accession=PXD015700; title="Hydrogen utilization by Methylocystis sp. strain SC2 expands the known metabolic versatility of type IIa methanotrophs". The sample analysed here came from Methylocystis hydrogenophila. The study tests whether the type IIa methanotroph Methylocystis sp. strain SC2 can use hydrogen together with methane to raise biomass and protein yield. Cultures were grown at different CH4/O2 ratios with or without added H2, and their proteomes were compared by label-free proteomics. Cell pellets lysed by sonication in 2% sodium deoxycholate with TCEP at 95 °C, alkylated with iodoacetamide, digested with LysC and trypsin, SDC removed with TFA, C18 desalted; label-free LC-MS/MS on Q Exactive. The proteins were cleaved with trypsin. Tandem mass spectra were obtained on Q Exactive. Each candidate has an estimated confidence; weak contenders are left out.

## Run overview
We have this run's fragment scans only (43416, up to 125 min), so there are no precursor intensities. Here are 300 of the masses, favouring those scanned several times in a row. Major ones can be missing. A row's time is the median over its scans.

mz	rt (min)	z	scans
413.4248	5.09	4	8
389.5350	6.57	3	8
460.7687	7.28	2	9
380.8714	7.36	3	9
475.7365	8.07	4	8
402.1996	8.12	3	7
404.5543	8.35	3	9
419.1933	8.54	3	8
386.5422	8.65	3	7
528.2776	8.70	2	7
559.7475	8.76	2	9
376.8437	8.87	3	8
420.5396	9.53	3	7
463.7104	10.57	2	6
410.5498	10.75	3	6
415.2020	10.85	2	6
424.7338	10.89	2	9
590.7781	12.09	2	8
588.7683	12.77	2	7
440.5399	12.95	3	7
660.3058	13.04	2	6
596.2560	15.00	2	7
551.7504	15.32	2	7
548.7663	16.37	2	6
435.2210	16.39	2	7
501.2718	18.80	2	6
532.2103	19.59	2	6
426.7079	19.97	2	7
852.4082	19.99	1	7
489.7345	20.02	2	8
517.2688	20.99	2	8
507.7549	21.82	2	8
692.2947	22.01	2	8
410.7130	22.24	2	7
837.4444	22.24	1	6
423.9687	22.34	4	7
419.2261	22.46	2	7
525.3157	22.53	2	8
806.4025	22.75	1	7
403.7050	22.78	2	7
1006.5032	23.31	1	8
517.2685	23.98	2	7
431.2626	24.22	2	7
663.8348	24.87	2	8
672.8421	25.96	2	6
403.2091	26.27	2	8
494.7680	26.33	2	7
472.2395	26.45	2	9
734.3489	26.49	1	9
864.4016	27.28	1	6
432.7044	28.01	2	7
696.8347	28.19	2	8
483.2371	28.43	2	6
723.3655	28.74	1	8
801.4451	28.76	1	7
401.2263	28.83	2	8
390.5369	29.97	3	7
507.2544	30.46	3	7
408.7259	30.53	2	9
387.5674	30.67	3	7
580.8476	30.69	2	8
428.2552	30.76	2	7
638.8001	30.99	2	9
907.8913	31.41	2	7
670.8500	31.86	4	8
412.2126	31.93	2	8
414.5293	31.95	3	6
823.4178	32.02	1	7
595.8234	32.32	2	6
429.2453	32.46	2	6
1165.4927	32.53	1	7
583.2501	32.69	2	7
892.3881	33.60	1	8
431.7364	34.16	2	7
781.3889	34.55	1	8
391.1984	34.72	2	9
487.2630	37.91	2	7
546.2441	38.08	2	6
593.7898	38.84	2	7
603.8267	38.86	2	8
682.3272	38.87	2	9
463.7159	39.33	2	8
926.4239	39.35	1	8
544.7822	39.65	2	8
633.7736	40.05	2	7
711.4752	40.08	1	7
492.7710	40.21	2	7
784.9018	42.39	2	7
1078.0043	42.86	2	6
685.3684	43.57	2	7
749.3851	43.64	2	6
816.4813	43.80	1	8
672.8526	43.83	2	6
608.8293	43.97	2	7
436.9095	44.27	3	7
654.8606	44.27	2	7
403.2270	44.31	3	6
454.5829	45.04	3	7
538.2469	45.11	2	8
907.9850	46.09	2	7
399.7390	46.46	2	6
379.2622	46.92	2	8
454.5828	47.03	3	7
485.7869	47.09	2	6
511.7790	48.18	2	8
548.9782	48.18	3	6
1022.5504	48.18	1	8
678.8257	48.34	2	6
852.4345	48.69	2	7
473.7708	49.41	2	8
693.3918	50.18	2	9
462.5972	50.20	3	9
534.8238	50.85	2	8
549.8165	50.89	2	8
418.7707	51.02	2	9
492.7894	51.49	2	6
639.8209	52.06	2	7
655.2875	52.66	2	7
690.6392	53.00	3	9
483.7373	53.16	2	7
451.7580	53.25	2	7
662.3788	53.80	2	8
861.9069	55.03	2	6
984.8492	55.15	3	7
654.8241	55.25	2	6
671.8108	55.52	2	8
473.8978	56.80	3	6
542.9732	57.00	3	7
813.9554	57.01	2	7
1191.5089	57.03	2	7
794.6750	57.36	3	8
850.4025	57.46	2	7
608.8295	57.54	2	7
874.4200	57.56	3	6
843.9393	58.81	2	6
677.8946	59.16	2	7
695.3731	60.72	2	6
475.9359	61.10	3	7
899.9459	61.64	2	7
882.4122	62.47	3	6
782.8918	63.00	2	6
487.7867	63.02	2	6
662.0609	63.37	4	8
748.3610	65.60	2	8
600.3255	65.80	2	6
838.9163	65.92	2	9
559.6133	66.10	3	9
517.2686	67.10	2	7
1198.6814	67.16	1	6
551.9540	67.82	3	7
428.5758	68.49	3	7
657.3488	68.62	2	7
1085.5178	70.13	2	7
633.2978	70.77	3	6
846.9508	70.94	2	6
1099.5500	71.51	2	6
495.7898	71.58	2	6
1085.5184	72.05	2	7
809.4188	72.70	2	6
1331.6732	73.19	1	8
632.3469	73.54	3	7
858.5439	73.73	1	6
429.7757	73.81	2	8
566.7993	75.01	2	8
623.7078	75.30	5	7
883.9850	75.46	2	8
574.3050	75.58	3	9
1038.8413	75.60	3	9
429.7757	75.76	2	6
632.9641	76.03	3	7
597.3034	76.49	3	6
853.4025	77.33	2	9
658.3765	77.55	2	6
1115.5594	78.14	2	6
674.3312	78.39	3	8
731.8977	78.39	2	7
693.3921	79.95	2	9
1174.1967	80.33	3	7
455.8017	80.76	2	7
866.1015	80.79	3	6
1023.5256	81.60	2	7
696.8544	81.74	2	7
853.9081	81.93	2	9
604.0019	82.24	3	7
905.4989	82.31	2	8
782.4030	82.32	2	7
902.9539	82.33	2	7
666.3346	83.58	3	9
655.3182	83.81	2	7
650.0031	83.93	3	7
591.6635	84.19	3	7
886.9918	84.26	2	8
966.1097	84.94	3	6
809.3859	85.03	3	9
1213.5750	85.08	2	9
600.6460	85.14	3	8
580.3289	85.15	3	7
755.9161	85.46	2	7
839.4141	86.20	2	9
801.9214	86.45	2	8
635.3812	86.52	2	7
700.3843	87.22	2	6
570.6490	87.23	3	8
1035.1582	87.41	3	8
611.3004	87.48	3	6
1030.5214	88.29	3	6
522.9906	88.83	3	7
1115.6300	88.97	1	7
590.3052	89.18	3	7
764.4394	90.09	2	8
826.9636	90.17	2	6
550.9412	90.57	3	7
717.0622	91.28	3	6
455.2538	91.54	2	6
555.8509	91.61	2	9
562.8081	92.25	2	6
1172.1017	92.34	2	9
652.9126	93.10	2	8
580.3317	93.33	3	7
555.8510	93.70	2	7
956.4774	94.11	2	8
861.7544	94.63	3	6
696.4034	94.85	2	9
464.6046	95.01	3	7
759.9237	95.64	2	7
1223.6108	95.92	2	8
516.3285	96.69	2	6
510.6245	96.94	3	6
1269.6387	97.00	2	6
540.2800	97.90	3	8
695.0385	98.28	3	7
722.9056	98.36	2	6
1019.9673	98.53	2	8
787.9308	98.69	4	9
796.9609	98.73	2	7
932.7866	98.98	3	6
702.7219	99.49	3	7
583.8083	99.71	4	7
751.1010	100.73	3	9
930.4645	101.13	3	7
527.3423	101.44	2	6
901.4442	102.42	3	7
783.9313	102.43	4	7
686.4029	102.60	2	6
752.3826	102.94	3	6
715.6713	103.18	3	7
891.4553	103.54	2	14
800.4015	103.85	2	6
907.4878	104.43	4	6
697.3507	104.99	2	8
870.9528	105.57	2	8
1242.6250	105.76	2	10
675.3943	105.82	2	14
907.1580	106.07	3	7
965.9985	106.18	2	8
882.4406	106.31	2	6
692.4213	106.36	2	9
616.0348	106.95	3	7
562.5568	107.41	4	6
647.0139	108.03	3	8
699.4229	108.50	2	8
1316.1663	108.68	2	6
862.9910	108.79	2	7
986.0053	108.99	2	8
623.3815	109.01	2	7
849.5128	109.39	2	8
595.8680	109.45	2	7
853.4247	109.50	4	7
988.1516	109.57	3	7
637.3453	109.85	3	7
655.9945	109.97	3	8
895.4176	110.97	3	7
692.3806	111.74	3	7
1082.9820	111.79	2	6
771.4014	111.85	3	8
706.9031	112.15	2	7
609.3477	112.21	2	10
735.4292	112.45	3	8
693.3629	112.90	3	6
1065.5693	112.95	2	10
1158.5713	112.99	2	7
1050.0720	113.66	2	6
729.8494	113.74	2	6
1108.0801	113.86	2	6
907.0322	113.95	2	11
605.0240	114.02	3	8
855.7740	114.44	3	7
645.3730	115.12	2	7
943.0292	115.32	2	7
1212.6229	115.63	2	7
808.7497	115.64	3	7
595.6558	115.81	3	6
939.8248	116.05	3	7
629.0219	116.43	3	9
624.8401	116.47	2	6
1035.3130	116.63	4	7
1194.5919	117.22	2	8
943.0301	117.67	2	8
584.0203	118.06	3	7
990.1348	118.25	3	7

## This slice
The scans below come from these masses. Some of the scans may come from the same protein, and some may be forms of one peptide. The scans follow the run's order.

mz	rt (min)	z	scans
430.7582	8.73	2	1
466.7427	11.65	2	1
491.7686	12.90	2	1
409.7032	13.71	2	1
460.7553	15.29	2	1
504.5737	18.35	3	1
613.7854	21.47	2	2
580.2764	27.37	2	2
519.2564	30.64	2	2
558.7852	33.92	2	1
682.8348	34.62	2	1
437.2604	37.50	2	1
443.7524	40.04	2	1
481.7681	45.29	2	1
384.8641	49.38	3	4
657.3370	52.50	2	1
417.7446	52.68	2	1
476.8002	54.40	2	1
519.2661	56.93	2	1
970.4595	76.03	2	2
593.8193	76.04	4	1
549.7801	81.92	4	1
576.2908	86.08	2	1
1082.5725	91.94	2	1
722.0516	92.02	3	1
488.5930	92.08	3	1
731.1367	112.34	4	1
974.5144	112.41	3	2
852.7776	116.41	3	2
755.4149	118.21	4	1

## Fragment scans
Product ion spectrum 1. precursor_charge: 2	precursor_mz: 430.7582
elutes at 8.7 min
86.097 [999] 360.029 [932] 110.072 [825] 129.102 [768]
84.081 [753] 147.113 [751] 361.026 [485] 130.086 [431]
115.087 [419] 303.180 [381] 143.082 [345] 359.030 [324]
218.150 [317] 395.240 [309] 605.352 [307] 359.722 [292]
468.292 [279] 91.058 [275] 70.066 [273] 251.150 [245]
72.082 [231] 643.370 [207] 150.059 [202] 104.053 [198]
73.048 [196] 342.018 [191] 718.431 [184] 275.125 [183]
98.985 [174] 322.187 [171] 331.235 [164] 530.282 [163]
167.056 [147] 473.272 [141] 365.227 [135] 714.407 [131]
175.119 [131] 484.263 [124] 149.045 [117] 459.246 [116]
Assigned peaks: 147.113 = y1 +K; 218.150 = y2 +A; 331.235 = y3 +L; 468.292 = y4 +H; 605.352 = y5 +H; 303.180 = y5^2; 718.431 = y6 +L; 359.722 = y6^2; 395.240 = y7^2 +A; 143.082 = b2 +AA; 530.282 = b5 +LHH; 643.370 = b6 +L; 322.187 = b6^2; 714.407 = b7 +A; 129.102 = y1-H2O; 130.086 = y1-NH3; 115.087 = a2; 251.150 = int LH; 275.125 = int HH; 459.246 = int ALHH; 84.081 = imm. K-NH3; 86.097 = imm. L/I; 110.072 = imm. H
Candidates, best first:
1. AALHHLAK, 99%

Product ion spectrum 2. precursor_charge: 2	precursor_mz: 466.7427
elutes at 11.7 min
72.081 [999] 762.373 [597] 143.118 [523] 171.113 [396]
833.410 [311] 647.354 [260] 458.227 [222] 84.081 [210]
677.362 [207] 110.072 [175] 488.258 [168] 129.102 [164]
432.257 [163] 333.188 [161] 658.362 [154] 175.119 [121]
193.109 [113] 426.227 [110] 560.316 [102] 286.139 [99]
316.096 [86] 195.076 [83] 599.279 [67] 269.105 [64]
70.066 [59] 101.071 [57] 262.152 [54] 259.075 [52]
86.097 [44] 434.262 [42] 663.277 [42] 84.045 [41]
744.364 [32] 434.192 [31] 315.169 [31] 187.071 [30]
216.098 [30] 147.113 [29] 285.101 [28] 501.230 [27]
Assigned peaks: 147.113 = y1 +K; 333.188 = y2 +W; 560.316 = y4 +LN; 647.354 = y5 +S; 286.139 = b3 +GVE; 315.169 = y5-H2O^2; 129.102 = a2; 458.227 = parent-NH3^2; 72.081 = imm. V; 84.045 = imm. E-H2O; 84.081 = imm. K-NH3; 86.097 = imm. L/I
Candidates, best first:
1. GVESLNWK, 30%

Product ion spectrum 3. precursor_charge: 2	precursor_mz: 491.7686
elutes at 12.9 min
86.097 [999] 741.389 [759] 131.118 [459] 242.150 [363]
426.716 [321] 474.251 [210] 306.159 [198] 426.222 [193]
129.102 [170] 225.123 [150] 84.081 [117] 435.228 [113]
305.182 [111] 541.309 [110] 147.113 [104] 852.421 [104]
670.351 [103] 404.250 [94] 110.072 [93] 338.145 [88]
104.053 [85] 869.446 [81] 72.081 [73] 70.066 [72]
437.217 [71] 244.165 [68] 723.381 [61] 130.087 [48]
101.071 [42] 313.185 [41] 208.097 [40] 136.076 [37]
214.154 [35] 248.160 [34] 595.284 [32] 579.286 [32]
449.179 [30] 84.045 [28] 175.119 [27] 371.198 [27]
Assigned peaks: 147.113 = y1 +K; 248.160 = y2 +T; 305.182 = y3 +G; 404.250 = y4 +V; 541.309 = y5 +H; 670.351 = y6 +E; 741.389 = y7 +A; 371.198 = y7^2; 869.446 = y8 +Q; 435.228 = y8^2; 242.150 = b2 +LQ; 313.185 = b3 +A; 579.286 = b5 +EH; 129.102 = y1-H2O; 130.087 = y1-NH3; 723.381 = y7-H2O; 852.421 = y8-NH3; 426.222 = y8-H2O^2; 426.716 = y8-NH3^2; 225.123 = b2-NH3; 214.154 = a2; 338.145 = int AEH; 437.217 = int AEHV; 72.081 = imm. V; 84.045 = imm. E-H2O; 84.081 = imm. K-NH3; 86.097 = imm. L/I; 101.071 = imm. Q; 110.072 = imm. H
Candidates, best first:
1. LQAEHVGTK, 99%

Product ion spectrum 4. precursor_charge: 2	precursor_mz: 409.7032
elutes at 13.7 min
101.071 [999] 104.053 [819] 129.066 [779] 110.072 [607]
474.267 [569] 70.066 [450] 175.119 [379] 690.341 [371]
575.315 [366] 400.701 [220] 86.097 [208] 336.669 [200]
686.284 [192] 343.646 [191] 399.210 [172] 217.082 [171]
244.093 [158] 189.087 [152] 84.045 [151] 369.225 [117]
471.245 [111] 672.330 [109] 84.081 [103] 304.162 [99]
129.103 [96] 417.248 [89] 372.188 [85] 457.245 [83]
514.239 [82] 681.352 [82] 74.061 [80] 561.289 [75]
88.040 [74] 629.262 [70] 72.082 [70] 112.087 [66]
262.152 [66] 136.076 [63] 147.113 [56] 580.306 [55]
Assigned peaks: 175.119 = y1 +R; 304.162 = y2 +E; 417.248 = y3 +I; 474.267 = y4 +G; 575.315 = y5 +T; 690.341 = y6 +D; 129.066 = b2 +GA; 244.093 = b3 +D; 457.245 = y4-NH3; 672.330 = y6-H2O; 336.669 = y6-H2O^2; 372.188 = y7-H2O^2; 101.071 = a2; 400.701 = parent-H2O^2; 189.087 = int DT-CO; 217.082 = int DT; 74.061 = imm. T; 84.045 = imm. E-H2O; 86.097 = imm. L/I; 88.040 = imm. D; 112.087 = imm. R-NH3
Candidates, best first:
1. GADTGIER, 99%

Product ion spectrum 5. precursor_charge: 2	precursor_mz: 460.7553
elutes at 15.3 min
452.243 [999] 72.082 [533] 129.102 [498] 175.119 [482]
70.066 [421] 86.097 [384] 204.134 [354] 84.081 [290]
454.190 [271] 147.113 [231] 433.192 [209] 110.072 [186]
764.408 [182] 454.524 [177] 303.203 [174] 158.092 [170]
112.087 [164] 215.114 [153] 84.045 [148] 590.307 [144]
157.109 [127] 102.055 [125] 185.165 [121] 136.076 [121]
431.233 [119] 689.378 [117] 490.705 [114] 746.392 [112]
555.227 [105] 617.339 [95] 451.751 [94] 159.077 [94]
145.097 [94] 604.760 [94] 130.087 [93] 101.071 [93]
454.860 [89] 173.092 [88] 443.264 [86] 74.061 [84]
Assigned peaks: 175.119 = y1 +R; 617.339 = y6; 764.408 = y7 +F; 590.307 = b5; 689.378 = b6 +V; 746.392 = b7 +G; 157.109 = y1-H2O; 158.092 = y1-NH3; 215.114 = y2-NH3; 451.751 = parent-H2O^2; 452.243 = parent-NH3^2; 72.082 = imm. V; 84.045 = imm. Q-NH3; 101.071 = imm. Q; 112.087 = imm. R-NH3
Candidates, best first:
1. RFSQAVGR, 99%

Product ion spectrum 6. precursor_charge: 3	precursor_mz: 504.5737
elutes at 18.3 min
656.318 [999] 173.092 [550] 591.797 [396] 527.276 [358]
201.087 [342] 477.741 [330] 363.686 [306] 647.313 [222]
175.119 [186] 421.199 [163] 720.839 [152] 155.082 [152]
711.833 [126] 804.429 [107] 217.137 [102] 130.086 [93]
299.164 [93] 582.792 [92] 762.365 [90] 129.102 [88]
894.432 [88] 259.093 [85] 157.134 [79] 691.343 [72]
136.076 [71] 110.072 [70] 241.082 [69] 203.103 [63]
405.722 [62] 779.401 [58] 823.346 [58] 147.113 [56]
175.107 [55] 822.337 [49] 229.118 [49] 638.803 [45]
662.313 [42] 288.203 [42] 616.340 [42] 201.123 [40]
Assigned peaks: 175.119 = y1 +R; 299.164 = y4^2 +HRE; 363.686 = y5^2 +E; 421.199 = y6^2 +D; 477.741 = y7^2 +I; 527.276 = y8^2 +V; 591.797 = y9^2 +E; 656.318 = y10^2 +E; 720.839 = y11^2 +E; 201.087 = b2 +AE; 582.792 = y9-H2O^2; 647.313 = y10-H2O^2; 711.833 = y11-H2O^2; 173.092 = a2; 201.123 = int EV-CO; 229.118 = int EV; 241.082 = int EE-H2O; 259.093 = int EE; 110.072 = imm. H
Candidates, best first:
1. AEEEVIDEHRER, 99%

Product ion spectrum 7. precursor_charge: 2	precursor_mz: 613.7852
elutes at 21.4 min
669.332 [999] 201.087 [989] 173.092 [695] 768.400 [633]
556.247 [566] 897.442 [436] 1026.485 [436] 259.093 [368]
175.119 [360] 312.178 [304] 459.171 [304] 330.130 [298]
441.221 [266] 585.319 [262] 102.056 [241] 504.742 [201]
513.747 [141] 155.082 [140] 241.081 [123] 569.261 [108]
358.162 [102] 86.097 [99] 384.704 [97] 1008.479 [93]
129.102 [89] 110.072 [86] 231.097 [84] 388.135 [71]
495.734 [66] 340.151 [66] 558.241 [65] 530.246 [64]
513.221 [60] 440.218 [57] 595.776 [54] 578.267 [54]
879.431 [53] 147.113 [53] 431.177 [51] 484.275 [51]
Relative to scan 6, this peptide measures about 285.14 Da lighter. Shared peaks include that scan's b2 and y1. Shifted by that mass, divided by the ion's charge: that scan's y8^2 to 384.704 (y6^2 here), y10^2 to 513.747 (y8^2 here), y11^2 to 578.267 (y9^2 here).
Assigned peaks: 175.119 = y1 +R; 312.178 = y2 +H; 441.221 = y3 +E; 556.247 = y4 +D; 669.332 = y5 +I; 768.400 = y6 +V; 384.704 = y6^2; 897.442 = y7 +E; 1026.485 = y8 +E; 513.747 = y8^2; 578.267 = y9^2 +E; 201.087 = b2 +AE; 330.130 = b3 +E; 459.171 = b4 +E; 558.241 = b5 +V; 879.431 = y7-H2O; 440.218 = y7-H2O^2; 1008.479 = y8-H2O; 504.742 = y8-H2O^2; 569.261 = y9-H2O^2; 173.092 = a2; 431.177 = a4; 530.246 = a5; 231.097 = int EE-CO; 241.081 = int EE-H2O; 259.093 = int EE; 340.151 = int EEV-H2O; 358.162 = int EEV; 388.135 = int EEE; 86.097 = imm. L/I; 102.056 = imm. E; 110.072 = imm. H
Candidates, best first:
1. AEEEVIDEHR, 99%

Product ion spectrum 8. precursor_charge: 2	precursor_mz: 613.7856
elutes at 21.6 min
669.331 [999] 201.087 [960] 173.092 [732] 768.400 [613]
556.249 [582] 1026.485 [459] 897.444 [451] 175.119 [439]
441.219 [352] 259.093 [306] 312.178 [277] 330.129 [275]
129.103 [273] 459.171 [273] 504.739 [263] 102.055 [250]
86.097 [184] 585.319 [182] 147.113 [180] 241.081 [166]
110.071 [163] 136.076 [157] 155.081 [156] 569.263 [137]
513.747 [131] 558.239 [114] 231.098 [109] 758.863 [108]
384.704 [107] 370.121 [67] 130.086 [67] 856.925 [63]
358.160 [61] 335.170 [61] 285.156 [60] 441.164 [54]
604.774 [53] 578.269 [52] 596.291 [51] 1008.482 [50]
The same precursor as scan 7 and at about the same time. Shared peaks include scan 7's y4, y5, y6, y6^2, y7, y8, y8^2 and y9^2.
Assigned peaks: 175.119 = y1 +R; 312.178 = y2 +H; 441.219 = y3 +E; 556.249 = y4 +D; 669.331 = y5 +I; 335.170 = y5^2; 768.400 = y6 +V; 384.704 = y6^2; 897.444 = y7 +E; 1026.485 = y8 +E; 513.747 = y8^2; 578.269 = y9^2 +E; 201.087 = b2 +AE; 330.129 = b3 +E; 459.171 = b4 +E; 558.239 = b5 +V; 1008.482 = y8-H2O; 504.739 = y8-H2O^2; 569.263 = y9-H2O^2; 441.164 = b4-H2O; 173.092 = a2; 231.098 = int EE-CO; 241.081 = int EE-H2O; 259.093 = int EE; 358.160 = int EEV; 86.097 = imm. L/I; 102.055 = imm. E; 110.071 = imm. H
Candidates, best first:
1. AEEEVIDEHR, 99%

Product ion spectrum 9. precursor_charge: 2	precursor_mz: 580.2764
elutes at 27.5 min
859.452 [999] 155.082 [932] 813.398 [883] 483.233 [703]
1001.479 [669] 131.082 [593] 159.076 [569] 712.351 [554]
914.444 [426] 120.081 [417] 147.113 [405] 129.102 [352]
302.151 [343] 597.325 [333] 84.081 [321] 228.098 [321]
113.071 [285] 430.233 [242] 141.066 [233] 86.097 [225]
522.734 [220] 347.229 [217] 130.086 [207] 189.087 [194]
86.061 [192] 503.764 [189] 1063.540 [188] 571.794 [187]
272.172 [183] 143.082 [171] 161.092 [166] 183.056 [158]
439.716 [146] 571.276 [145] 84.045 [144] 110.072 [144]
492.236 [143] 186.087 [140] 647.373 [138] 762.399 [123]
Assigned peaks: 147.113 = y1 +K; 347.229 = y3 +SL; 597.325 = y5 +SY; 712.351 = y6 +D; 813.398 = y7 +T; 914.444 = y8 +T; 1001.479 = y9 +S; 159.076 = b2 +GT; 129.102 = y1-H2O; 130.086 = y1-NH3; 492.236 = y9-H2O^2; 141.066 = b2-H2O; 228.098 = b3-H2O; 131.082 = a2; 571.276 = parent-H2O^2; 161.092 = int TS-CO; 189.087 = int TS; 84.081 = imm. K-NH3; 86.097 = imm. L/I
Candidates, best first:
1. GTSTTDSYSLK, 99%

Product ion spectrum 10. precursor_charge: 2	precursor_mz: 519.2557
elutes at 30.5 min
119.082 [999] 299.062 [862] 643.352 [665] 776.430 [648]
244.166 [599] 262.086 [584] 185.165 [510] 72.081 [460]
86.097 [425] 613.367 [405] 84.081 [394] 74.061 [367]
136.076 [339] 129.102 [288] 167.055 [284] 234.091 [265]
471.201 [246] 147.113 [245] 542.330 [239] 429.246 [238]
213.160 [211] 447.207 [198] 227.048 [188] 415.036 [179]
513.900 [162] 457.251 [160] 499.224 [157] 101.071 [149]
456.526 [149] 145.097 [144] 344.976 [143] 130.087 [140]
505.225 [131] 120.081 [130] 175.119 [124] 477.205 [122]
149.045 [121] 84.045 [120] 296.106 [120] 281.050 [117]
Assigned peaks: 147.113 = y1 +K; 244.166 = y2 +P; 429.246 = y4 +GQ; 542.330 = y5 +L; 613.367 = y6 +A; 776.430 = y7 +Y; 262.086 = b2 +TC(+57.02); 129.102 = y1-H2O; 130.087 = y1-NH3; 74.061 = a1; 234.091 = a2; 84.045 = imm. Q-NH3; 84.081 = imm. K-NH3; 86.097 = imm. L/I; 101.071 = imm. Q; 136.076 = imm. Y
Candidates, best first:
1. TC(+57.02)YALGQPK, 99%

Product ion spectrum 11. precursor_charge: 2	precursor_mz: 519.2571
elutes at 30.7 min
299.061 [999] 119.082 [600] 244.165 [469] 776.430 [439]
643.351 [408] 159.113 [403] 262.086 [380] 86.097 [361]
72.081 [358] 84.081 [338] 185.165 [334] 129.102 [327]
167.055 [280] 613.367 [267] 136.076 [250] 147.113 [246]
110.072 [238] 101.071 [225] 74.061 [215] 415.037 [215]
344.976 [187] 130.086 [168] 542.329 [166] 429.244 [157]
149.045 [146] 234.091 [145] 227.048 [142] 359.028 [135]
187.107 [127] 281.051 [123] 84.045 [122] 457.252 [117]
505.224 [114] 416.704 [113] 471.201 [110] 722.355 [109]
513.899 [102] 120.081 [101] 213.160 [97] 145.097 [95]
Same precursor as scan 10 and at about the same time. Recurring here: scan 10's b2, y1, y2, y4, y5, y6 and y7.
Assigned peaks: 147.113 = y1 +K; 244.165 = y2 +P; 429.244 = y4 +GQ; 542.329 = y5 +L; 613.367 = y6 +A; 776.430 = y7 +Y; 262.086 = b2 +TC(+57.02); 129.102 = y1-H2O; 130.086 = y1-NH3; 74.061 = a1; 234.091 = a2; 84.045 = imm. Q-NH3; 84.081 = imm. K-NH3; 86.097 = imm. L/I; 101.071 = imm. Q; 136.076 = imm. Y
Candidates, best first:
1. TC(+57.02)YALGQPK, 99%

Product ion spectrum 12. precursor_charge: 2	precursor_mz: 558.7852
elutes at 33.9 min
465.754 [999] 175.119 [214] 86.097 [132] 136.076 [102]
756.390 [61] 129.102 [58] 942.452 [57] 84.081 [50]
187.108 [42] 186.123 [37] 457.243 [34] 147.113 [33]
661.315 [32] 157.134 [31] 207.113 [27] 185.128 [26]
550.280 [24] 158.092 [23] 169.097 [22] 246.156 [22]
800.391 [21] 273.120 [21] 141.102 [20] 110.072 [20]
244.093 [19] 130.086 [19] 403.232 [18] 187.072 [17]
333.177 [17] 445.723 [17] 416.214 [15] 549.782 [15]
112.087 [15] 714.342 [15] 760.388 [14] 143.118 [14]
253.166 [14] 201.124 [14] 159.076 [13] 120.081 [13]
Assigned peaks: 175.119 = y1 +R; 403.232 = y3 +LD; 661.315 = y5 +EE; 465.754 = y7^2 +IR; 187.072 = b2 +AD; 714.342 = b6; 942.452 = b8 +LD; 158.092 = y1-NH3; 273.120 = y2-NH3; 800.391 = y6-NH3; 457.243 = y7-NH3^2; 159.076 = a2; 549.782 = parent-H2O^2; 86.097 = imm. L/I; 112.087 = imm. R-NH3
Candidates, best first:
1. ADIREELDR, 95%

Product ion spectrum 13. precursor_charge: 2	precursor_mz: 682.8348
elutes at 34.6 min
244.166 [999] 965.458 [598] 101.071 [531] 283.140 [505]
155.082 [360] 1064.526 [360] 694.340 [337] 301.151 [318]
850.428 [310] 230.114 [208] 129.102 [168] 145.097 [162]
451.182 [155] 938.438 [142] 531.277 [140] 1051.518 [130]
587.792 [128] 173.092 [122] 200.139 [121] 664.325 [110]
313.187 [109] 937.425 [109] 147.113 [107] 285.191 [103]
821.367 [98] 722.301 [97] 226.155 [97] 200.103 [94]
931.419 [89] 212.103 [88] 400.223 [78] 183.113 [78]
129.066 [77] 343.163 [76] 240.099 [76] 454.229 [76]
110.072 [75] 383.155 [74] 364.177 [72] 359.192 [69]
Assigned peaks: 147.113 = y1 +K; 244.166 = y2 +P; 359.192 = y3 +D; 531.277 = y5 +TA; 694.340 = y6 +Y; 850.428 = y8 +GV; 965.458 = y9 +D; 1064.526 = y10 +V; 173.092 = b2 +AT; 301.151 = b3 +Q; 400.223 = b4 +V; 129.102 = y1-H2O; 226.155 = y2-H2O; 587.792 = y11-H2O^2; 155.082 = b2-H2O; 283.140 = b3-H2O; 145.097 = a2; 212.103 = int TQ-H2O; 230.114 = int TQ; 343.163 = int QVD; 451.182 = int YTAD; 101.071 = imm. Q
Candidates, best first:
1. ATQVDGVYTADPK, 99%

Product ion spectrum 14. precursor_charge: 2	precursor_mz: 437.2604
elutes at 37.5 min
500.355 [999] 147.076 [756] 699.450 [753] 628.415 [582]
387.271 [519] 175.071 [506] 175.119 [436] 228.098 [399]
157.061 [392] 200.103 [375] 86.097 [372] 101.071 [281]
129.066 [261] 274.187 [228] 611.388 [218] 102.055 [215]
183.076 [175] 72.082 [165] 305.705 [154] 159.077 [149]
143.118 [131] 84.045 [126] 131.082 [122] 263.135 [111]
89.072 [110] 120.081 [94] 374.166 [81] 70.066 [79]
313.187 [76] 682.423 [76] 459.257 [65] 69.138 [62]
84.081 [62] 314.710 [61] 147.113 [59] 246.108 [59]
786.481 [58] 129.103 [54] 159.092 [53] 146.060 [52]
Assigned peaks: 175.119 = y1 +R; 274.187 = y2 +V; 387.271 = y3 +I; 500.355 = y4 +I; 628.415 = y5 +Q; 314.710 = y5^2; 699.450 = y6 +A; 786.481 = y7 +S; 175.071 = b2 +SS; 246.108 = b3 +A; 374.166 = b4 +Q; 611.388 = y5-NH3; 682.423 = y6-NH3; 157.061 = b2-H2O; 228.098 = b3-H2O; 147.076 = a2; 131.082 = int SA-CO; 159.077 = int SA; 200.103 = int AQ; 313.187 = int AQI; 72.082 = imm. V; 84.045 = imm. Q-NH3; 86.097 = imm. L/I; 101.071 = imm. Q
Candidates, best first:
1. SSAQIIVR, 99%

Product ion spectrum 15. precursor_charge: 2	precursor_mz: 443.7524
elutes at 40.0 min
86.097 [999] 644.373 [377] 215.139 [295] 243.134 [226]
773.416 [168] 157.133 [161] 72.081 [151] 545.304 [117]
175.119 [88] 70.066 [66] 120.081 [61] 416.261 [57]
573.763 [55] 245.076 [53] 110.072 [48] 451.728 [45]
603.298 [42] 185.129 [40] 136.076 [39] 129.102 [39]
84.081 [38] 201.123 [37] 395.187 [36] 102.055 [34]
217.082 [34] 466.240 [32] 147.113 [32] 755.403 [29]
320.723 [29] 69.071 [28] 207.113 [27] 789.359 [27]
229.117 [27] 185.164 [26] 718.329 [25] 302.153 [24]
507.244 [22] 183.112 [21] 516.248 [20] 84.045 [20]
Assigned peaks: 175.119 = y1 +R; 416.261 = y3 +QL; 545.304 = y4 +E; 644.373 = y5 +V; 773.416 = y6 +E; 243.134 = b2 +IE; 755.403 = y6-H2O; 215.139 = a2; 201.123 = int EV-CO; 229.117 = int EV; 72.081 = imm. V; 84.045 = imm. E-H2O; 86.097 = imm. L/I; 102.055 = imm. E
Candidates, best first:
1. IEVEQLR, 90%

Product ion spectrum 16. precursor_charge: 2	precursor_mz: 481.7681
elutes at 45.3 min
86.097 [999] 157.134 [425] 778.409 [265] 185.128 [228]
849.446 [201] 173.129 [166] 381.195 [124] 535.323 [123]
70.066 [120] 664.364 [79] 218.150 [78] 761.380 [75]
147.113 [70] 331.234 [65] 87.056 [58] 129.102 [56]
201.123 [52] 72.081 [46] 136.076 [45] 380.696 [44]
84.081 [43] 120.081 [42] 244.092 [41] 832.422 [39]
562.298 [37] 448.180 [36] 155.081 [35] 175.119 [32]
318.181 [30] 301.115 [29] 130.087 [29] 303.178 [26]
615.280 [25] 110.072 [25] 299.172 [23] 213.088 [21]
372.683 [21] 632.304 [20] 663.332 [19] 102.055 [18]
Assigned peaks: 147.113 = y1 +K; 218.150 = y2 +A; 331.234 = y3 +L; 535.323 = y5 +GF; 664.364 = y6 +E; 778.409 = y7 +N; 849.446 = y8 +A; 185.128 = b2 +LA; 299.172 = b3 +N; 632.304 = b6 +EGF; 129.102 = y1-H2O; 130.087 = y1-NH3; 201.123 = y2-NH3; 761.380 = y7-NH3; 381.195 = y7-NH3^2; 832.422 = y8-NH3; 615.280 = b6-NH3; 157.134 = a2; 244.092 = int NE; 301.115 = int NEG; 318.181 = int GFL; 448.180 = int NEGF; 84.081 = imm. K-NH3; 86.097 = imm. L/I; 87.056 = imm. N; 102.055 = imm. E; 120.081 = imm. F
Candidates, best first:
1. LANEGFLAK, 99%

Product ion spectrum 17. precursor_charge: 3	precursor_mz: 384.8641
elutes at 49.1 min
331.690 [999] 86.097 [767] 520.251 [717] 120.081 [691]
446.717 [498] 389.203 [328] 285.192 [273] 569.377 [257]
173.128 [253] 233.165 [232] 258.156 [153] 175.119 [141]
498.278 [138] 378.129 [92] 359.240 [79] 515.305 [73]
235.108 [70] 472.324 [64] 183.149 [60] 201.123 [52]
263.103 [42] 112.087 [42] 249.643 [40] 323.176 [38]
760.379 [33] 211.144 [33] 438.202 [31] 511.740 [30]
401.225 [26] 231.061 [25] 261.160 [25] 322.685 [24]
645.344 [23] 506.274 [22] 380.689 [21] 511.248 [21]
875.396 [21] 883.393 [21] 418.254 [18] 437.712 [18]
Assigned peaks: none
Candidates, best first: no reliable match

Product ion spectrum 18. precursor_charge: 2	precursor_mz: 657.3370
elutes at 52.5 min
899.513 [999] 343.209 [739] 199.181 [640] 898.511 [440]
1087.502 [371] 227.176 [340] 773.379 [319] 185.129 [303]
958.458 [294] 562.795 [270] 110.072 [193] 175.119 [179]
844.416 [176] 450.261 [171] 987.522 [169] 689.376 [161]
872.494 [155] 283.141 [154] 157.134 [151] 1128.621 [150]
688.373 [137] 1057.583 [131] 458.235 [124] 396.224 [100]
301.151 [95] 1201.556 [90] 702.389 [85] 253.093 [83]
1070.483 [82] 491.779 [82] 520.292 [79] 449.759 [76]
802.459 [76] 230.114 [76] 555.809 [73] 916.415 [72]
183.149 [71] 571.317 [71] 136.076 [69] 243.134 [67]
Assigned peaks: 175.119 = y1 +R; 343.209 = y3 +PA; 458.235 = y4 +D; 571.317 = y5 +L; 773.379 = y7 +DS; 844.416 = y8 +A; 958.458 = y9 +N; 1087.502 = y10 +E; 227.176 = b2 +LL; 1070.483 = y10-NH3; 199.181 = a2; 243.134 = int LE
Candidates, best first:
1. LLENADSLDPAR, 99%

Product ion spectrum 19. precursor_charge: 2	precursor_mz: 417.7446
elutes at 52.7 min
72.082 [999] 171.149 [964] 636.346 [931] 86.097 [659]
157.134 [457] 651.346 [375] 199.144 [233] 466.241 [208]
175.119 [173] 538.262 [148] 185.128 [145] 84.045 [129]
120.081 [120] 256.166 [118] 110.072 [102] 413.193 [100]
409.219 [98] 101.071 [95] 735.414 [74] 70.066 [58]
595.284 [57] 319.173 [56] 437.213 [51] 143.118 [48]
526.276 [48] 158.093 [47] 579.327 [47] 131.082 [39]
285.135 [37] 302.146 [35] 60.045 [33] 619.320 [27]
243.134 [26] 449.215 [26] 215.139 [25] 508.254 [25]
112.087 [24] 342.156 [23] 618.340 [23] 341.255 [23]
Assigned peaks: 175.119 = y1 +R; 319.173 = y3 +SG; 466.241 = y4 +F; 579.327 = y5 +L; 636.346 = y6 +G; 735.414 = y7 +V; 199.144 = b2 +VV; 256.166 = b3 +G; 158.093 = y1-NH3; 302.146 = y3-NH3; 449.215 = y4-NH3; 618.340 = y6-H2O; 619.320 = y6-NH3; 171.149 = a2; 60.045 = imm. S; 72.082 = imm. V; 86.097 = imm. L/I; 112.087 = imm. R-NH3; 120.081 = imm. F
Candidates, best first:
1. VVGLFSGR, 99%
Another precursor seems to contribute: HFGALQSAFDR, charge 3, m/z 416.88; its peaks: 285.135 = b2; 342.156 = b3; 413.193 = b4; 437.213 = y3; 508.254 = y4; 526.276 = b5; 595.284 = y5

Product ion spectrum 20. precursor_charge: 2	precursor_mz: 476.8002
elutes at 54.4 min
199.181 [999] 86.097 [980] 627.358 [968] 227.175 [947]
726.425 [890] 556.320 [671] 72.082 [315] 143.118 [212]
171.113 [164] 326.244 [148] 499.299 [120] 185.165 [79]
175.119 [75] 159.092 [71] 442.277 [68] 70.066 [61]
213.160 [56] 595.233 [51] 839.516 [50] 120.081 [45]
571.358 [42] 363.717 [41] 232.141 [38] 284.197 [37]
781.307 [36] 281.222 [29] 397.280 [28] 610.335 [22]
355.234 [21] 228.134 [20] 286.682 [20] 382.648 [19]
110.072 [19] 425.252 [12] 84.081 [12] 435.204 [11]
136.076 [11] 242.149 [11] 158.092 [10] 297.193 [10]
Assigned peaks: 175.119 = y1 +R; 232.141 = y2 +G; 442.277 = y4 +PI; 499.299 = y5 +G; 556.320 = y6 +G; 627.358 = y7 +A; 726.425 = y8 +V; 363.717 = y8^2; 839.516 = y9 +L; 227.175 = b2 +LL; 326.244 = b3 +V; 397.280 = b4 +A; 158.092 = y1-NH3; 425.252 = y4-NH3; 610.335 = y7-NH3; 199.181 = a2; 143.118 = int VA-CO; 171.113 = int VA; 185.165 = int LV-CO; 213.160 = int LV; 228.134 = int VAG; 284.197 = int LVA; 70.066 = imm. P; 72.082 = imm. V; 86.097 = imm. L/I
Candidates, best first:
1. LLVAGGPIGR, 99%

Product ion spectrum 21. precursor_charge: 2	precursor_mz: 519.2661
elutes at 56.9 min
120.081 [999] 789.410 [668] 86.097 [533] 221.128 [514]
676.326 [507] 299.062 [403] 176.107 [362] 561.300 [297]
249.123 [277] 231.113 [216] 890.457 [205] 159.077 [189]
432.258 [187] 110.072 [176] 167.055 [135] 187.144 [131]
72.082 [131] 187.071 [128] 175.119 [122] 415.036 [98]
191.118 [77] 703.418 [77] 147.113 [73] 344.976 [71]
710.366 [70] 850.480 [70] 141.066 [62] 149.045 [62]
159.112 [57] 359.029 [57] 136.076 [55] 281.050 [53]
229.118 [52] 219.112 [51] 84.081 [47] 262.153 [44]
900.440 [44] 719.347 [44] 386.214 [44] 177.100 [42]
Assigned peaks: 175.119 = y1 +R; 262.153 = y2 +S; 432.258 = y4 +GL; 561.300 = y5 +E; 676.326 = y6 +D; 789.410 = y7 +L; 890.457 = y8 +T; 249.123 = b2 +FT; 231.113 = b2-H2O; 221.128 = a2; 159.077 = int EG-CO; 187.071 = int EG; 229.118 = int LD; 86.097 = imm. L/I; 120.081 = imm. F
Candidates, best first:
1. FTLDEGLSR, 99%

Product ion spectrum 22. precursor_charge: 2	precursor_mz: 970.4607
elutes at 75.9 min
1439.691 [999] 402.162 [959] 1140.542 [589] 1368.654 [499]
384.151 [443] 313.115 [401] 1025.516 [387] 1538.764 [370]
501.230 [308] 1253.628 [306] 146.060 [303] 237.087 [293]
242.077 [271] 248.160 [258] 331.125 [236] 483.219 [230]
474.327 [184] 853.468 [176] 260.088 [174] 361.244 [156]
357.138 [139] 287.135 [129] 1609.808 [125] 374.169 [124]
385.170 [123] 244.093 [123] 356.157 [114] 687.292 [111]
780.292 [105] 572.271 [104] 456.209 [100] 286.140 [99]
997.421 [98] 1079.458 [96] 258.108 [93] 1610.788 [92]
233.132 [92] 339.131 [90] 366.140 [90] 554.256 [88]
Assigned peaks: 248.160 = y2 +TK; 361.244 = y3 +I; 474.327 = y4 +L; 853.468 = y7 +SYE; 1025.516 = y9 +GD; 1140.542 = y10 +D; 1253.628 = y11 +I; 1368.654 = y12 +D; 1439.691 = y13 +A; 1538.764 = y14 +V; 1609.808 = y15 +A; 260.088 = b3 +DGS; 331.125 = b4 +A; 402.162 = b5 +A; 501.230 = b6 +V; 572.271 = b7 +A; 687.292 = b8 +D; 242.077 = b3-H2O; 313.115 = b4-H2O; 384.151 = b5-H2O; 483.219 = b6-H2O; 554.256 = b7-H2O; 374.169 = a5; 286.140 = int VAD; 287.135 = int GSAA
Candidates, best first:
1. DGSAAVADIDGDSYELITK, 99%

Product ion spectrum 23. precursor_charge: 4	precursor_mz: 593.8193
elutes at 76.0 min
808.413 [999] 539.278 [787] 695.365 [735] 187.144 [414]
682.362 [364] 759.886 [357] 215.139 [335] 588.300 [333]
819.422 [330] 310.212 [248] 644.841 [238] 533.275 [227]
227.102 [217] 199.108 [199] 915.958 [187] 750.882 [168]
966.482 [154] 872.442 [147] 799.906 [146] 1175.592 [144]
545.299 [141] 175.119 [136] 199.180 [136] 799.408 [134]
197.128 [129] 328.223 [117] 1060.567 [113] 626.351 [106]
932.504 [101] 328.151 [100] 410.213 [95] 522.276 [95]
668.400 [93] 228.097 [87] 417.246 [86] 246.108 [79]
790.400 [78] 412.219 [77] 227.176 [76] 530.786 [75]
Assigned peaks: 175.119 = y1 +R; 417.246 = y3 +LE; 545.299 = y4 +Q; 682.362 = y5 +H; 819.422 = y6 +H; 410.213 = y6^2; 932.504 = y7 +I; 1060.567 = y8 +Q; 530.786 = y8^2; 1175.592 = y9 +D; 588.300 = y9^2; 644.841 = y10^2 +I; 695.365 = y11^2 +T; 759.886 = y12^2 +E; 808.413 = y13^2 +P; 539.278 = y13^3; 872.442 = y15^2 +GA; 915.958 = y16^2 +S; 966.482 = y17^2 +T; 215.139 = b2 +IT; 328.223 = b3 +I; 522.276 = y8-NH3^2; 750.882 = y12-H2O^2; 799.408 = y13-H2O^2; 799.906 = y13-NH3^2; 197.128 = b2-H2O; 310.212 = b3-H2O; 668.400 = b7-H2O; 187.144 = a2; 199.108 = int PE-CO; 199.180 = int IL-CO; 227.102 = int PE; 227.176 = int IL; 228.097 = int TSG-H2O; 246.108 = int TSG; 328.151 = int PET
Candidates, best first:
1. ITILTSGAPETIDQIHHQLER, 99%

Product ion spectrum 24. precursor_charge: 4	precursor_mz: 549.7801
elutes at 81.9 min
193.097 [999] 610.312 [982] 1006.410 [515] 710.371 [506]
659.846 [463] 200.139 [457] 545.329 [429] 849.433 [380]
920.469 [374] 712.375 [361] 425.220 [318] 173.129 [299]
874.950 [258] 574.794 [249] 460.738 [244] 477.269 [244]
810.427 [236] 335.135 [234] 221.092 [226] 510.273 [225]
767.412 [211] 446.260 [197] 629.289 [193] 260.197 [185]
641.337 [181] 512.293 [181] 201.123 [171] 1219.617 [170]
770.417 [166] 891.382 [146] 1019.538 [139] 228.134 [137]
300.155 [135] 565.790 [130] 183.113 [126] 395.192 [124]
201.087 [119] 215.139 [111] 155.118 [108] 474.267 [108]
Assigned peaks: 512.293 = y4; 641.337 = y5 +E; 712.375 = y6 +A; 849.433 = y7 +H; 425.220 = y7^2; 920.469 = y8 +A; 460.738 = y8^2; 1019.538 = y9 +V; 510.273 = y9^2; 574.794 = y10^2 +E; 1219.617 = y11 +A; 610.312 = y11^2; 659.846 = y12^2 +V; 710.371 = y13^2 +T; 810.427 = y15^2 +SL; 874.950 = y16^2 +E; 221.092 = b2 +GY; 335.135 = b3 +N; 565.790 = y10-H2O^2; 193.097 = a2; 173.129 = int SL-CO; 183.113 = int SL-H2O; 200.139 = int NI-CO; 201.087 = int AE; 201.123 = int SL; 215.139 = int LT; 228.134 = int NI; 300.155 = int VAE
Candidates, best first:
1. GYNIESLTVAEVAHAEHLSR, 99%

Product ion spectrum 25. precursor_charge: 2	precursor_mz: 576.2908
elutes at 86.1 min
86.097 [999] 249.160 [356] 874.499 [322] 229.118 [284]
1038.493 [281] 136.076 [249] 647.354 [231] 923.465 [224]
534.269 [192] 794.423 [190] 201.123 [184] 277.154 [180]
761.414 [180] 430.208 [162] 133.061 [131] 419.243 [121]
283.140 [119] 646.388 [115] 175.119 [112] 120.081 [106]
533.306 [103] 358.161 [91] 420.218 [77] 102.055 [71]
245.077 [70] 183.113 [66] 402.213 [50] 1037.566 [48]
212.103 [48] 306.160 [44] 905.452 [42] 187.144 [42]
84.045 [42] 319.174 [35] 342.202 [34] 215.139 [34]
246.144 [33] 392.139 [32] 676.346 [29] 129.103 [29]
Assigned peaks: 175.119 = y1 +R; 306.160 = y2 +M; 419.243 = y3 +L; 534.269 = y4 +D; 647.354 = y5 +I; 794.423 = y6 +F; 923.465 = y7 +E; 1038.493 = y8 +D; 229.118 = b2 +ID; 358.161 = b3 +E; 402.213 = y3-NH3; 905.452 = y7-H2O; 201.123 = a2; 245.077 = int DE; 342.202 = int IDL; 84.045 = imm. E-H2O; 86.097 = imm. L/I; 102.055 = imm. E; 120.081 = imm. F
Candidates, best first:
1. IDEFIDLMR, 99%

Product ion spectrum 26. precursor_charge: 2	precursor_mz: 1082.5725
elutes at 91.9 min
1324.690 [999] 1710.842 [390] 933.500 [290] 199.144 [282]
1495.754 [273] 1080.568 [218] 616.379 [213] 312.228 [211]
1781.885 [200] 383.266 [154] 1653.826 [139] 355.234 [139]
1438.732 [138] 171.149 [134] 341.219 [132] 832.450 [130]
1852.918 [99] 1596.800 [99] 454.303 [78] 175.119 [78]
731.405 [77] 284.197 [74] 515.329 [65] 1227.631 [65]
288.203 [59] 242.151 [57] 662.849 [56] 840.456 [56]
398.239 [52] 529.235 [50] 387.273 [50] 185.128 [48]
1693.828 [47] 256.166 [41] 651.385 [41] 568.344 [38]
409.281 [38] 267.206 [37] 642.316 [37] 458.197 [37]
Assigned peaks: 175.119 = y1 +R; 288.203 = y2 +L; 387.273 = y3 +V; 515.329 = y5 +GA; 616.379 = y6 +T; 731.405 = y7 +D; 832.450 = y8 +T; 933.500 = y9 +T; 1080.568 = y10 +F; 1227.631 = y11 +F; 1324.690 = y12 +P; 662.849 = y12^2; 1438.732 = y13 +N; 1495.754 = y14 +G; 1596.800 = y15 +T; 1653.826 = y16 +G; 1710.842 = y17 +G; 1781.885 = y18 +A; 1852.918 = y19 +A; 199.144 = b2 +VV; 312.228 = b3 +I; 383.266 = b4 +A; 454.303 = b5 +A; 568.344 = b7 +GG; 840.456 = b10 +TGN; 1693.828 = y17-NH3; 651.385 = b8-H2O; 171.149 = a2; 185.128 = int IA; 256.166 = int IAA; 284.197 = int VIA; 341.219 = int GAVL; 355.234 = int VIAA
Candidates, best first:
1. VVIAAGGTGNPFFTTDTGAVLR, 99%

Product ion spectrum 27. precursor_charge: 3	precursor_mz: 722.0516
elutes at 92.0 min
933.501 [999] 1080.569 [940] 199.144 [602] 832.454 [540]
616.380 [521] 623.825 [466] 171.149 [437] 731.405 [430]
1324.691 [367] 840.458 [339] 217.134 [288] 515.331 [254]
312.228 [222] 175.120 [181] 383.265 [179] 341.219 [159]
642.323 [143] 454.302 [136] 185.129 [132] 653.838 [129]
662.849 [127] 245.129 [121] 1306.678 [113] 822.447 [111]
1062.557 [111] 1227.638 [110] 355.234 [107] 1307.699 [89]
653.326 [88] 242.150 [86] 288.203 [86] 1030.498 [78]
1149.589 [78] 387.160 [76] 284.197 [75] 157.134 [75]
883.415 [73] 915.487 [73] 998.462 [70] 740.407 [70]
Same neutral mass as scan 26, in a different charge state and at about the same time. Shared peaks include scan 26's y6, y7, y8, y9, y10, y11, y12 and y12^2.
Assigned peaks: 175.120 = y1 +R; 288.203 = y2 +L; 515.331 = y5 +GAV; 616.380 = y6 +T; 731.405 = y7 +D; 832.454 = y8 +T; 933.501 = y9 +T; 1080.569 = y10 +F; 1227.638 = y11 +F; 1324.691 = y12 +P; 662.849 = y12^2; 199.144 = b2 +VV; 312.228 = b3 +I; 383.265 = b4 +A; 454.302 = b5 +A; 840.458 = b10; 915.487 = y9-H2O; 1062.557 = y10-H2O; 1306.678 = y12-H2O; 653.838 = y12-H2O^2; 822.447 = b10-H2O; 171.149 = a2; 157.134 = int IA-CO; 185.129 = int IA; 217.134 = int PF-CO; 245.129 = int PF; 284.197 = int VIA; 341.219 = int GAVL; 355.234 = int VIAA
Candidates, best first:
1. VVIAAGGTGNPFFTTDTGAVLR, 99%

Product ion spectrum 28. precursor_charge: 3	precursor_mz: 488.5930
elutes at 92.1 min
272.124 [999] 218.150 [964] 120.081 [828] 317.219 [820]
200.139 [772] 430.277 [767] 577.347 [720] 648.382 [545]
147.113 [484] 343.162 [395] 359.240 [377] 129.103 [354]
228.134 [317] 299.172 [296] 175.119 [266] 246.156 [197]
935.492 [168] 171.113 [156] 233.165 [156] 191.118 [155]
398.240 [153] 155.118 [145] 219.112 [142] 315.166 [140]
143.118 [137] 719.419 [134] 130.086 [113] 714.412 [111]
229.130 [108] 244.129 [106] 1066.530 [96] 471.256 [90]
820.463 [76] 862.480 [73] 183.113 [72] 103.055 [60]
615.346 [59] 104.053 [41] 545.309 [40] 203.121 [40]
Assigned peaks: 175.119 = y1 +R; 246.156 = y2 +A; 359.240 = y3 +L; 430.277 = y4 +A; 577.347 = y5 +F; 648.382 = y6 +A; 719.419 = y7 +A; 820.463 = y8 +T; 935.492 = y9 +D; 1066.530 = y10 +M; 228.134 = b2 +NL; 299.172 = b3 +A; 398.240 = b4 +V; 229.130 = y2-NH3; 200.139 = a2; 143.118 = int AV-CO; 171.113 = int AV; 191.118 = int AF-CO; 219.112 = int AF; 244.129 = int TAA; 104.053 = imm. M; 120.081 = imm. F
Candidates, best first:
1. NLAVMDTAAFALAR, 99%

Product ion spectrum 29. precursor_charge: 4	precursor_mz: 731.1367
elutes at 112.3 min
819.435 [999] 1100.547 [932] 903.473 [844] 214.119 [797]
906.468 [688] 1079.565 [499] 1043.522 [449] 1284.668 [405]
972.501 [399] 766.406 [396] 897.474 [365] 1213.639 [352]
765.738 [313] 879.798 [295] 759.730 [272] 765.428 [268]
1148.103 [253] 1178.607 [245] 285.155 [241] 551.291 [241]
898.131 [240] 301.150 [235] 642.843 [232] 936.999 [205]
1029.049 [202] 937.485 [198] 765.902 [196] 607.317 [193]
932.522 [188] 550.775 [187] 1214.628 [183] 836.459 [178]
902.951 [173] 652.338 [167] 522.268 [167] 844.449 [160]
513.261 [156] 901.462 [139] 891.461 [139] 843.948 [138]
Assigned peaks: 819.435 = y7; 906.468 = y8 +S; 1043.522 = y9 +H; 522.268 = y9^2; 1100.547 = y10 +G; 550.775 = y10^2; 1213.639 = y11 +I; 607.317 = y11^2; 1284.668 = y12 +A; 642.843 = y12^2; 765.902 = y14^2 +FV; 843.948 = y16^2 +GV; 901.462 = y17^2 +D; 936.999 = y18^2 +A; 972.501 = y19^2 +A; 1029.049 = y20^2 +L; 1079.565 = y21^2 +T; 1148.103 = y22^2 +H; 765.738 = y22^3; 879.798 = y26^3; 903.473 = y27^3 +A; 214.119 = b2 +NV; 285.155 = b3 +A; 513.261 = y9-H2O^2; 301.150 = int ATGA; 844.449 = y16^2+i
Candidates, best first:
1. NVATGAIHTLAADGVFVAIGHSPASELFR, 99%

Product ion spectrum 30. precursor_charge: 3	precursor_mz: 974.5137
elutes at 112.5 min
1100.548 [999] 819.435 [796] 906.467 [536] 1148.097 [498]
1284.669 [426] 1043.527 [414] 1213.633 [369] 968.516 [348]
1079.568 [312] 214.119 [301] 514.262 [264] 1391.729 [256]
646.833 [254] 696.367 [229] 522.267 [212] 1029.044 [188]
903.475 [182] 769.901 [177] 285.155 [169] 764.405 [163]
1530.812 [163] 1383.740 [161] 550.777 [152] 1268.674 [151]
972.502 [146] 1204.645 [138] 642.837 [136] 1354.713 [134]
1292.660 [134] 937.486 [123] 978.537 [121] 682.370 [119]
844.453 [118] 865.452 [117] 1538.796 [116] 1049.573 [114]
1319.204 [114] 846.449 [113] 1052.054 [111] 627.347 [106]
The same neutral mass as scan 29, at another charge and at about the same time. Shared peaks include scan 29's y11, y12, y12^2, y19^2, y20^2, y21^2, y22^2 and y27^3.
Assigned peaks: 819.435 = y7; 906.467 = y8 +S; 1043.527 = y9 +H; 522.267 = y9^2; 1100.548 = y10 +G; 550.777 = y10^2; 1213.633 = y11 +I; 1284.669 = y12 +A; 642.837 = y12^2; 1383.740 = y13 +V; 1530.812 = y14 +F; 972.502 = y19^2; 1029.044 = y20^2 +L; 1079.568 = y21^2 +T; 1148.097 = y22^2 +H; 1204.645 = y23^2 +I; 1268.674 = y25^2 +GA; 1319.204 = y26^2 +T; 1354.713 = y27^2 +A; 903.475 = y27^3; 214.119 = b2 +NV; 285.155 = b3 +A; 514.262 = b6 +TGA; 627.347 = b7 +I; 764.405 = b8 +H; 865.452 = b9 +T; 978.537 = b10 +L; 1049.573 = b11 +A; 1292.660 = b14 +ADG; 646.833 = b14^2; 1391.729 = b15 +V; 696.367 = b15^2; 1538.796 = b16 +F; 769.901 = b16^2; 1052.054 = b22^2; 846.449 = b18-NH3^2; 968.516 = parent-H2O^3
Candidates, best first:
1. NVATGAIHTLAADGVFVAIGHSPASELFR, 99%

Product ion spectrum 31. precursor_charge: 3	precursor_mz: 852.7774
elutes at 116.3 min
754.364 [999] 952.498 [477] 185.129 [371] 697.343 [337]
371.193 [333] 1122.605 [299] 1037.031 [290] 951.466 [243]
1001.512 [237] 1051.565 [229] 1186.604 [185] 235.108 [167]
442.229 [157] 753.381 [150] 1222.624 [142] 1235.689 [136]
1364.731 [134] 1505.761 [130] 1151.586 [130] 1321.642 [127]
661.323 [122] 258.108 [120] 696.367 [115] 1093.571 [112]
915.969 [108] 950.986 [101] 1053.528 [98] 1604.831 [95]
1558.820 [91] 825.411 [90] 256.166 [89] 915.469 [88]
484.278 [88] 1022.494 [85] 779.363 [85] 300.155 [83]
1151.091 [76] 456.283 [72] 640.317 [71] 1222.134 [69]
Assigned peaks: none
Candidates, best first: no confident match

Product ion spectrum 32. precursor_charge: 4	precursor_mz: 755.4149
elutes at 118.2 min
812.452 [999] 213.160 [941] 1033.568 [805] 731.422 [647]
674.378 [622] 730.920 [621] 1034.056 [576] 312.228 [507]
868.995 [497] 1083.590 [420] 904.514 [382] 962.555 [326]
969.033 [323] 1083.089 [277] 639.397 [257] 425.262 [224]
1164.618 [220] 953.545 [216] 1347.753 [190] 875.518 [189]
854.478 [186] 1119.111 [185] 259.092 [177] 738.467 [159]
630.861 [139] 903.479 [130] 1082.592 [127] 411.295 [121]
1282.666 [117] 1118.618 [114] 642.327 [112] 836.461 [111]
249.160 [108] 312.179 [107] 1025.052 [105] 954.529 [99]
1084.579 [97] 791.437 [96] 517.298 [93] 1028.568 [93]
Assigned peaks: 312.179 = y2 +HR; 425.262 = y3 +I; 639.397 = y5 +TI; 738.467 = y6 +V; 875.518 = y7 +H; 962.555 = y8 +S; 517.298 = y9^2 +A; 630.861 = y11^2 +NL; 1347.753 = y12 +S; 674.378 = y12^2; 730.920 = y13^2 +L; 812.452 = y14^2 +Y; 868.995 = y15^2 +L; 904.514 = y16^2 +A; 969.033 = y17^2 +E; 1083.089 = y19^2 +VE; 1118.618 = y20^2 +A; 213.160 = b2 +VL; 312.228 = b3 +V; 411.295 = b4 +V; 854.478 = b10; 953.545 = b11 +V; 1082.592 = b12 +E; 1282.666 = b14 +EA; 1025.052 = y18-NH3^2; 836.461 = b10-H2O; 259.092 = int EE; 731.422 = y13^2+i; 1083.590 = y19^2+i; 1119.111 = y20^2+i
Candidates, best first:
1. VLVVGGGNSAVEEALYLSNLASHVTIIHR, 99%

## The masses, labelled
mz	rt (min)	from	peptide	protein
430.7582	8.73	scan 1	AALHHLAK	pyrH
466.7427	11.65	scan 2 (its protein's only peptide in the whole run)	GVESLNWK (only a guess)	DUF3141 domain-containing protein (A0A3G8M2V1), if the peptide is right (rests on one peptide)
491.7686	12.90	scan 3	LQAEHVGTK	trxB
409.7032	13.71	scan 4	GADTGIER	pyrH
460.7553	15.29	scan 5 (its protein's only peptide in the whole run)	RFSQAVGR	UPF0102 protein EHO51_04020 (A0A3G8M1Z7) (rests on one peptide)
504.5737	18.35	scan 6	AEEEVIDEHRER	valS
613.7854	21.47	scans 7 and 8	AEEEVIDEHR	valS
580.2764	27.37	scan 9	GTSTTDSYSLK	Invasion associated locus B family protein (A0ABX6EM74)
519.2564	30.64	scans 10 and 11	TC(+57.02)YALGQPK	Invasion associated locus B family protein (A0ABX6EM74)
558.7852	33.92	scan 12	ADIREELDR	YicC family protein (A0ABX6EK42)
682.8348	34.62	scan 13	ATQVDGVYTADPK	pyrH
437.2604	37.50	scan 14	SSAQIIVR	valS
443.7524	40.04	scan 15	IEVEQLR	YicC family protein (A0ABX6EK42)
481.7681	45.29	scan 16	LANEGFLAK	valS
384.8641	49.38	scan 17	unknown	-
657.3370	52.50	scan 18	LLENADSLDPAR	YicC family protein (A0ABX6EK42)
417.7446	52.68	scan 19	VVGLFSGR	ilvN
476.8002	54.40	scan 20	LLVAGGPIGR	YicC family protein (A0ABX6EK42)
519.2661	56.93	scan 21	FTLDEGLSR	valS
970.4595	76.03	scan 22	DGSAAVADIDGDSYELITK	Invasion associated locus B family protein (A0ABX6EM74)
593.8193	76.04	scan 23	ITILTSGAPETIDQIHHQLER	ilvN
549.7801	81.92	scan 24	GYNIESLTVAEVAHAEHLSR	ilvN
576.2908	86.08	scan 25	IDEFIDLMR	ilvN
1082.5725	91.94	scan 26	VVIAAGGTGNPFFTTDTGAVLR	pyrH
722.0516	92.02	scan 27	VVIAAGGTGNPFFTTDTGAVLR	pyrH
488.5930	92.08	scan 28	NLAVMDTAAFALAR	pyrH
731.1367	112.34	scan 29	NVATGAIHTLAADGVFVAIGHSPASELFR	trxB
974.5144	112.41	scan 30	NVATGAIHTLAADGVFVAIGHSPASELFR	trxB
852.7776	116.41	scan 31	unknown	-
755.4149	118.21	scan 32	VLVVGGGNSAVEEALYLSNLASHVTIIHR	trxB

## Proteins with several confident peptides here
- Scans 1, 4, 13, 26, 27 and 28: 5 peptides of Uridylate kinase (pyrH, A0ABX6EH53, Methylocystis rosea). These scans cover residues 67-74, 122-129, 132-153, 165-177 and 197-210 of its 242 residues.
- Scans 3, 29, 30 and 32: 3 peptides of Thioredoxin reductase (trxB, A0A3G8M4D4, Methylocystis rosea). These scans cover residues 69-77, 148-176 and 223-251 of its 320 residues.
- Scans 6, 7, 8, 14, 16 and 21: 5 peptides of Valine--tRNA ligase (valS, A0ABX6EME2, Methylocystis rosea). These scans cover residues 144-152, 817-824 and 863-883 of its 902 residues.
- Scans 9, 10, 11 and 22: 3 peptides of Invasion associated locus B family protein (F7D13_16265, A0ABX6EM74, Methylocystis rosea). These scans cover residues 95-103, 142-160 and 194-204 of its 218 residues.
- Scans 12, 15, 18 and 20: 4 peptides of YicC family protein (F7D13_09460, A0ABX6EK42, Methylocystis rosea). These scans cover residues 197-208, 220-228, 239-248 and 282-288 of its 295 residues.
- Scans 19, 23, 24 and 25: 4 peptides of Acetolactate synthase small subunit (ilvN, A0ABX6EHZ5, Methylocystis rosea). These scans cover residues 39-87 and 153-161 of its 183 residues.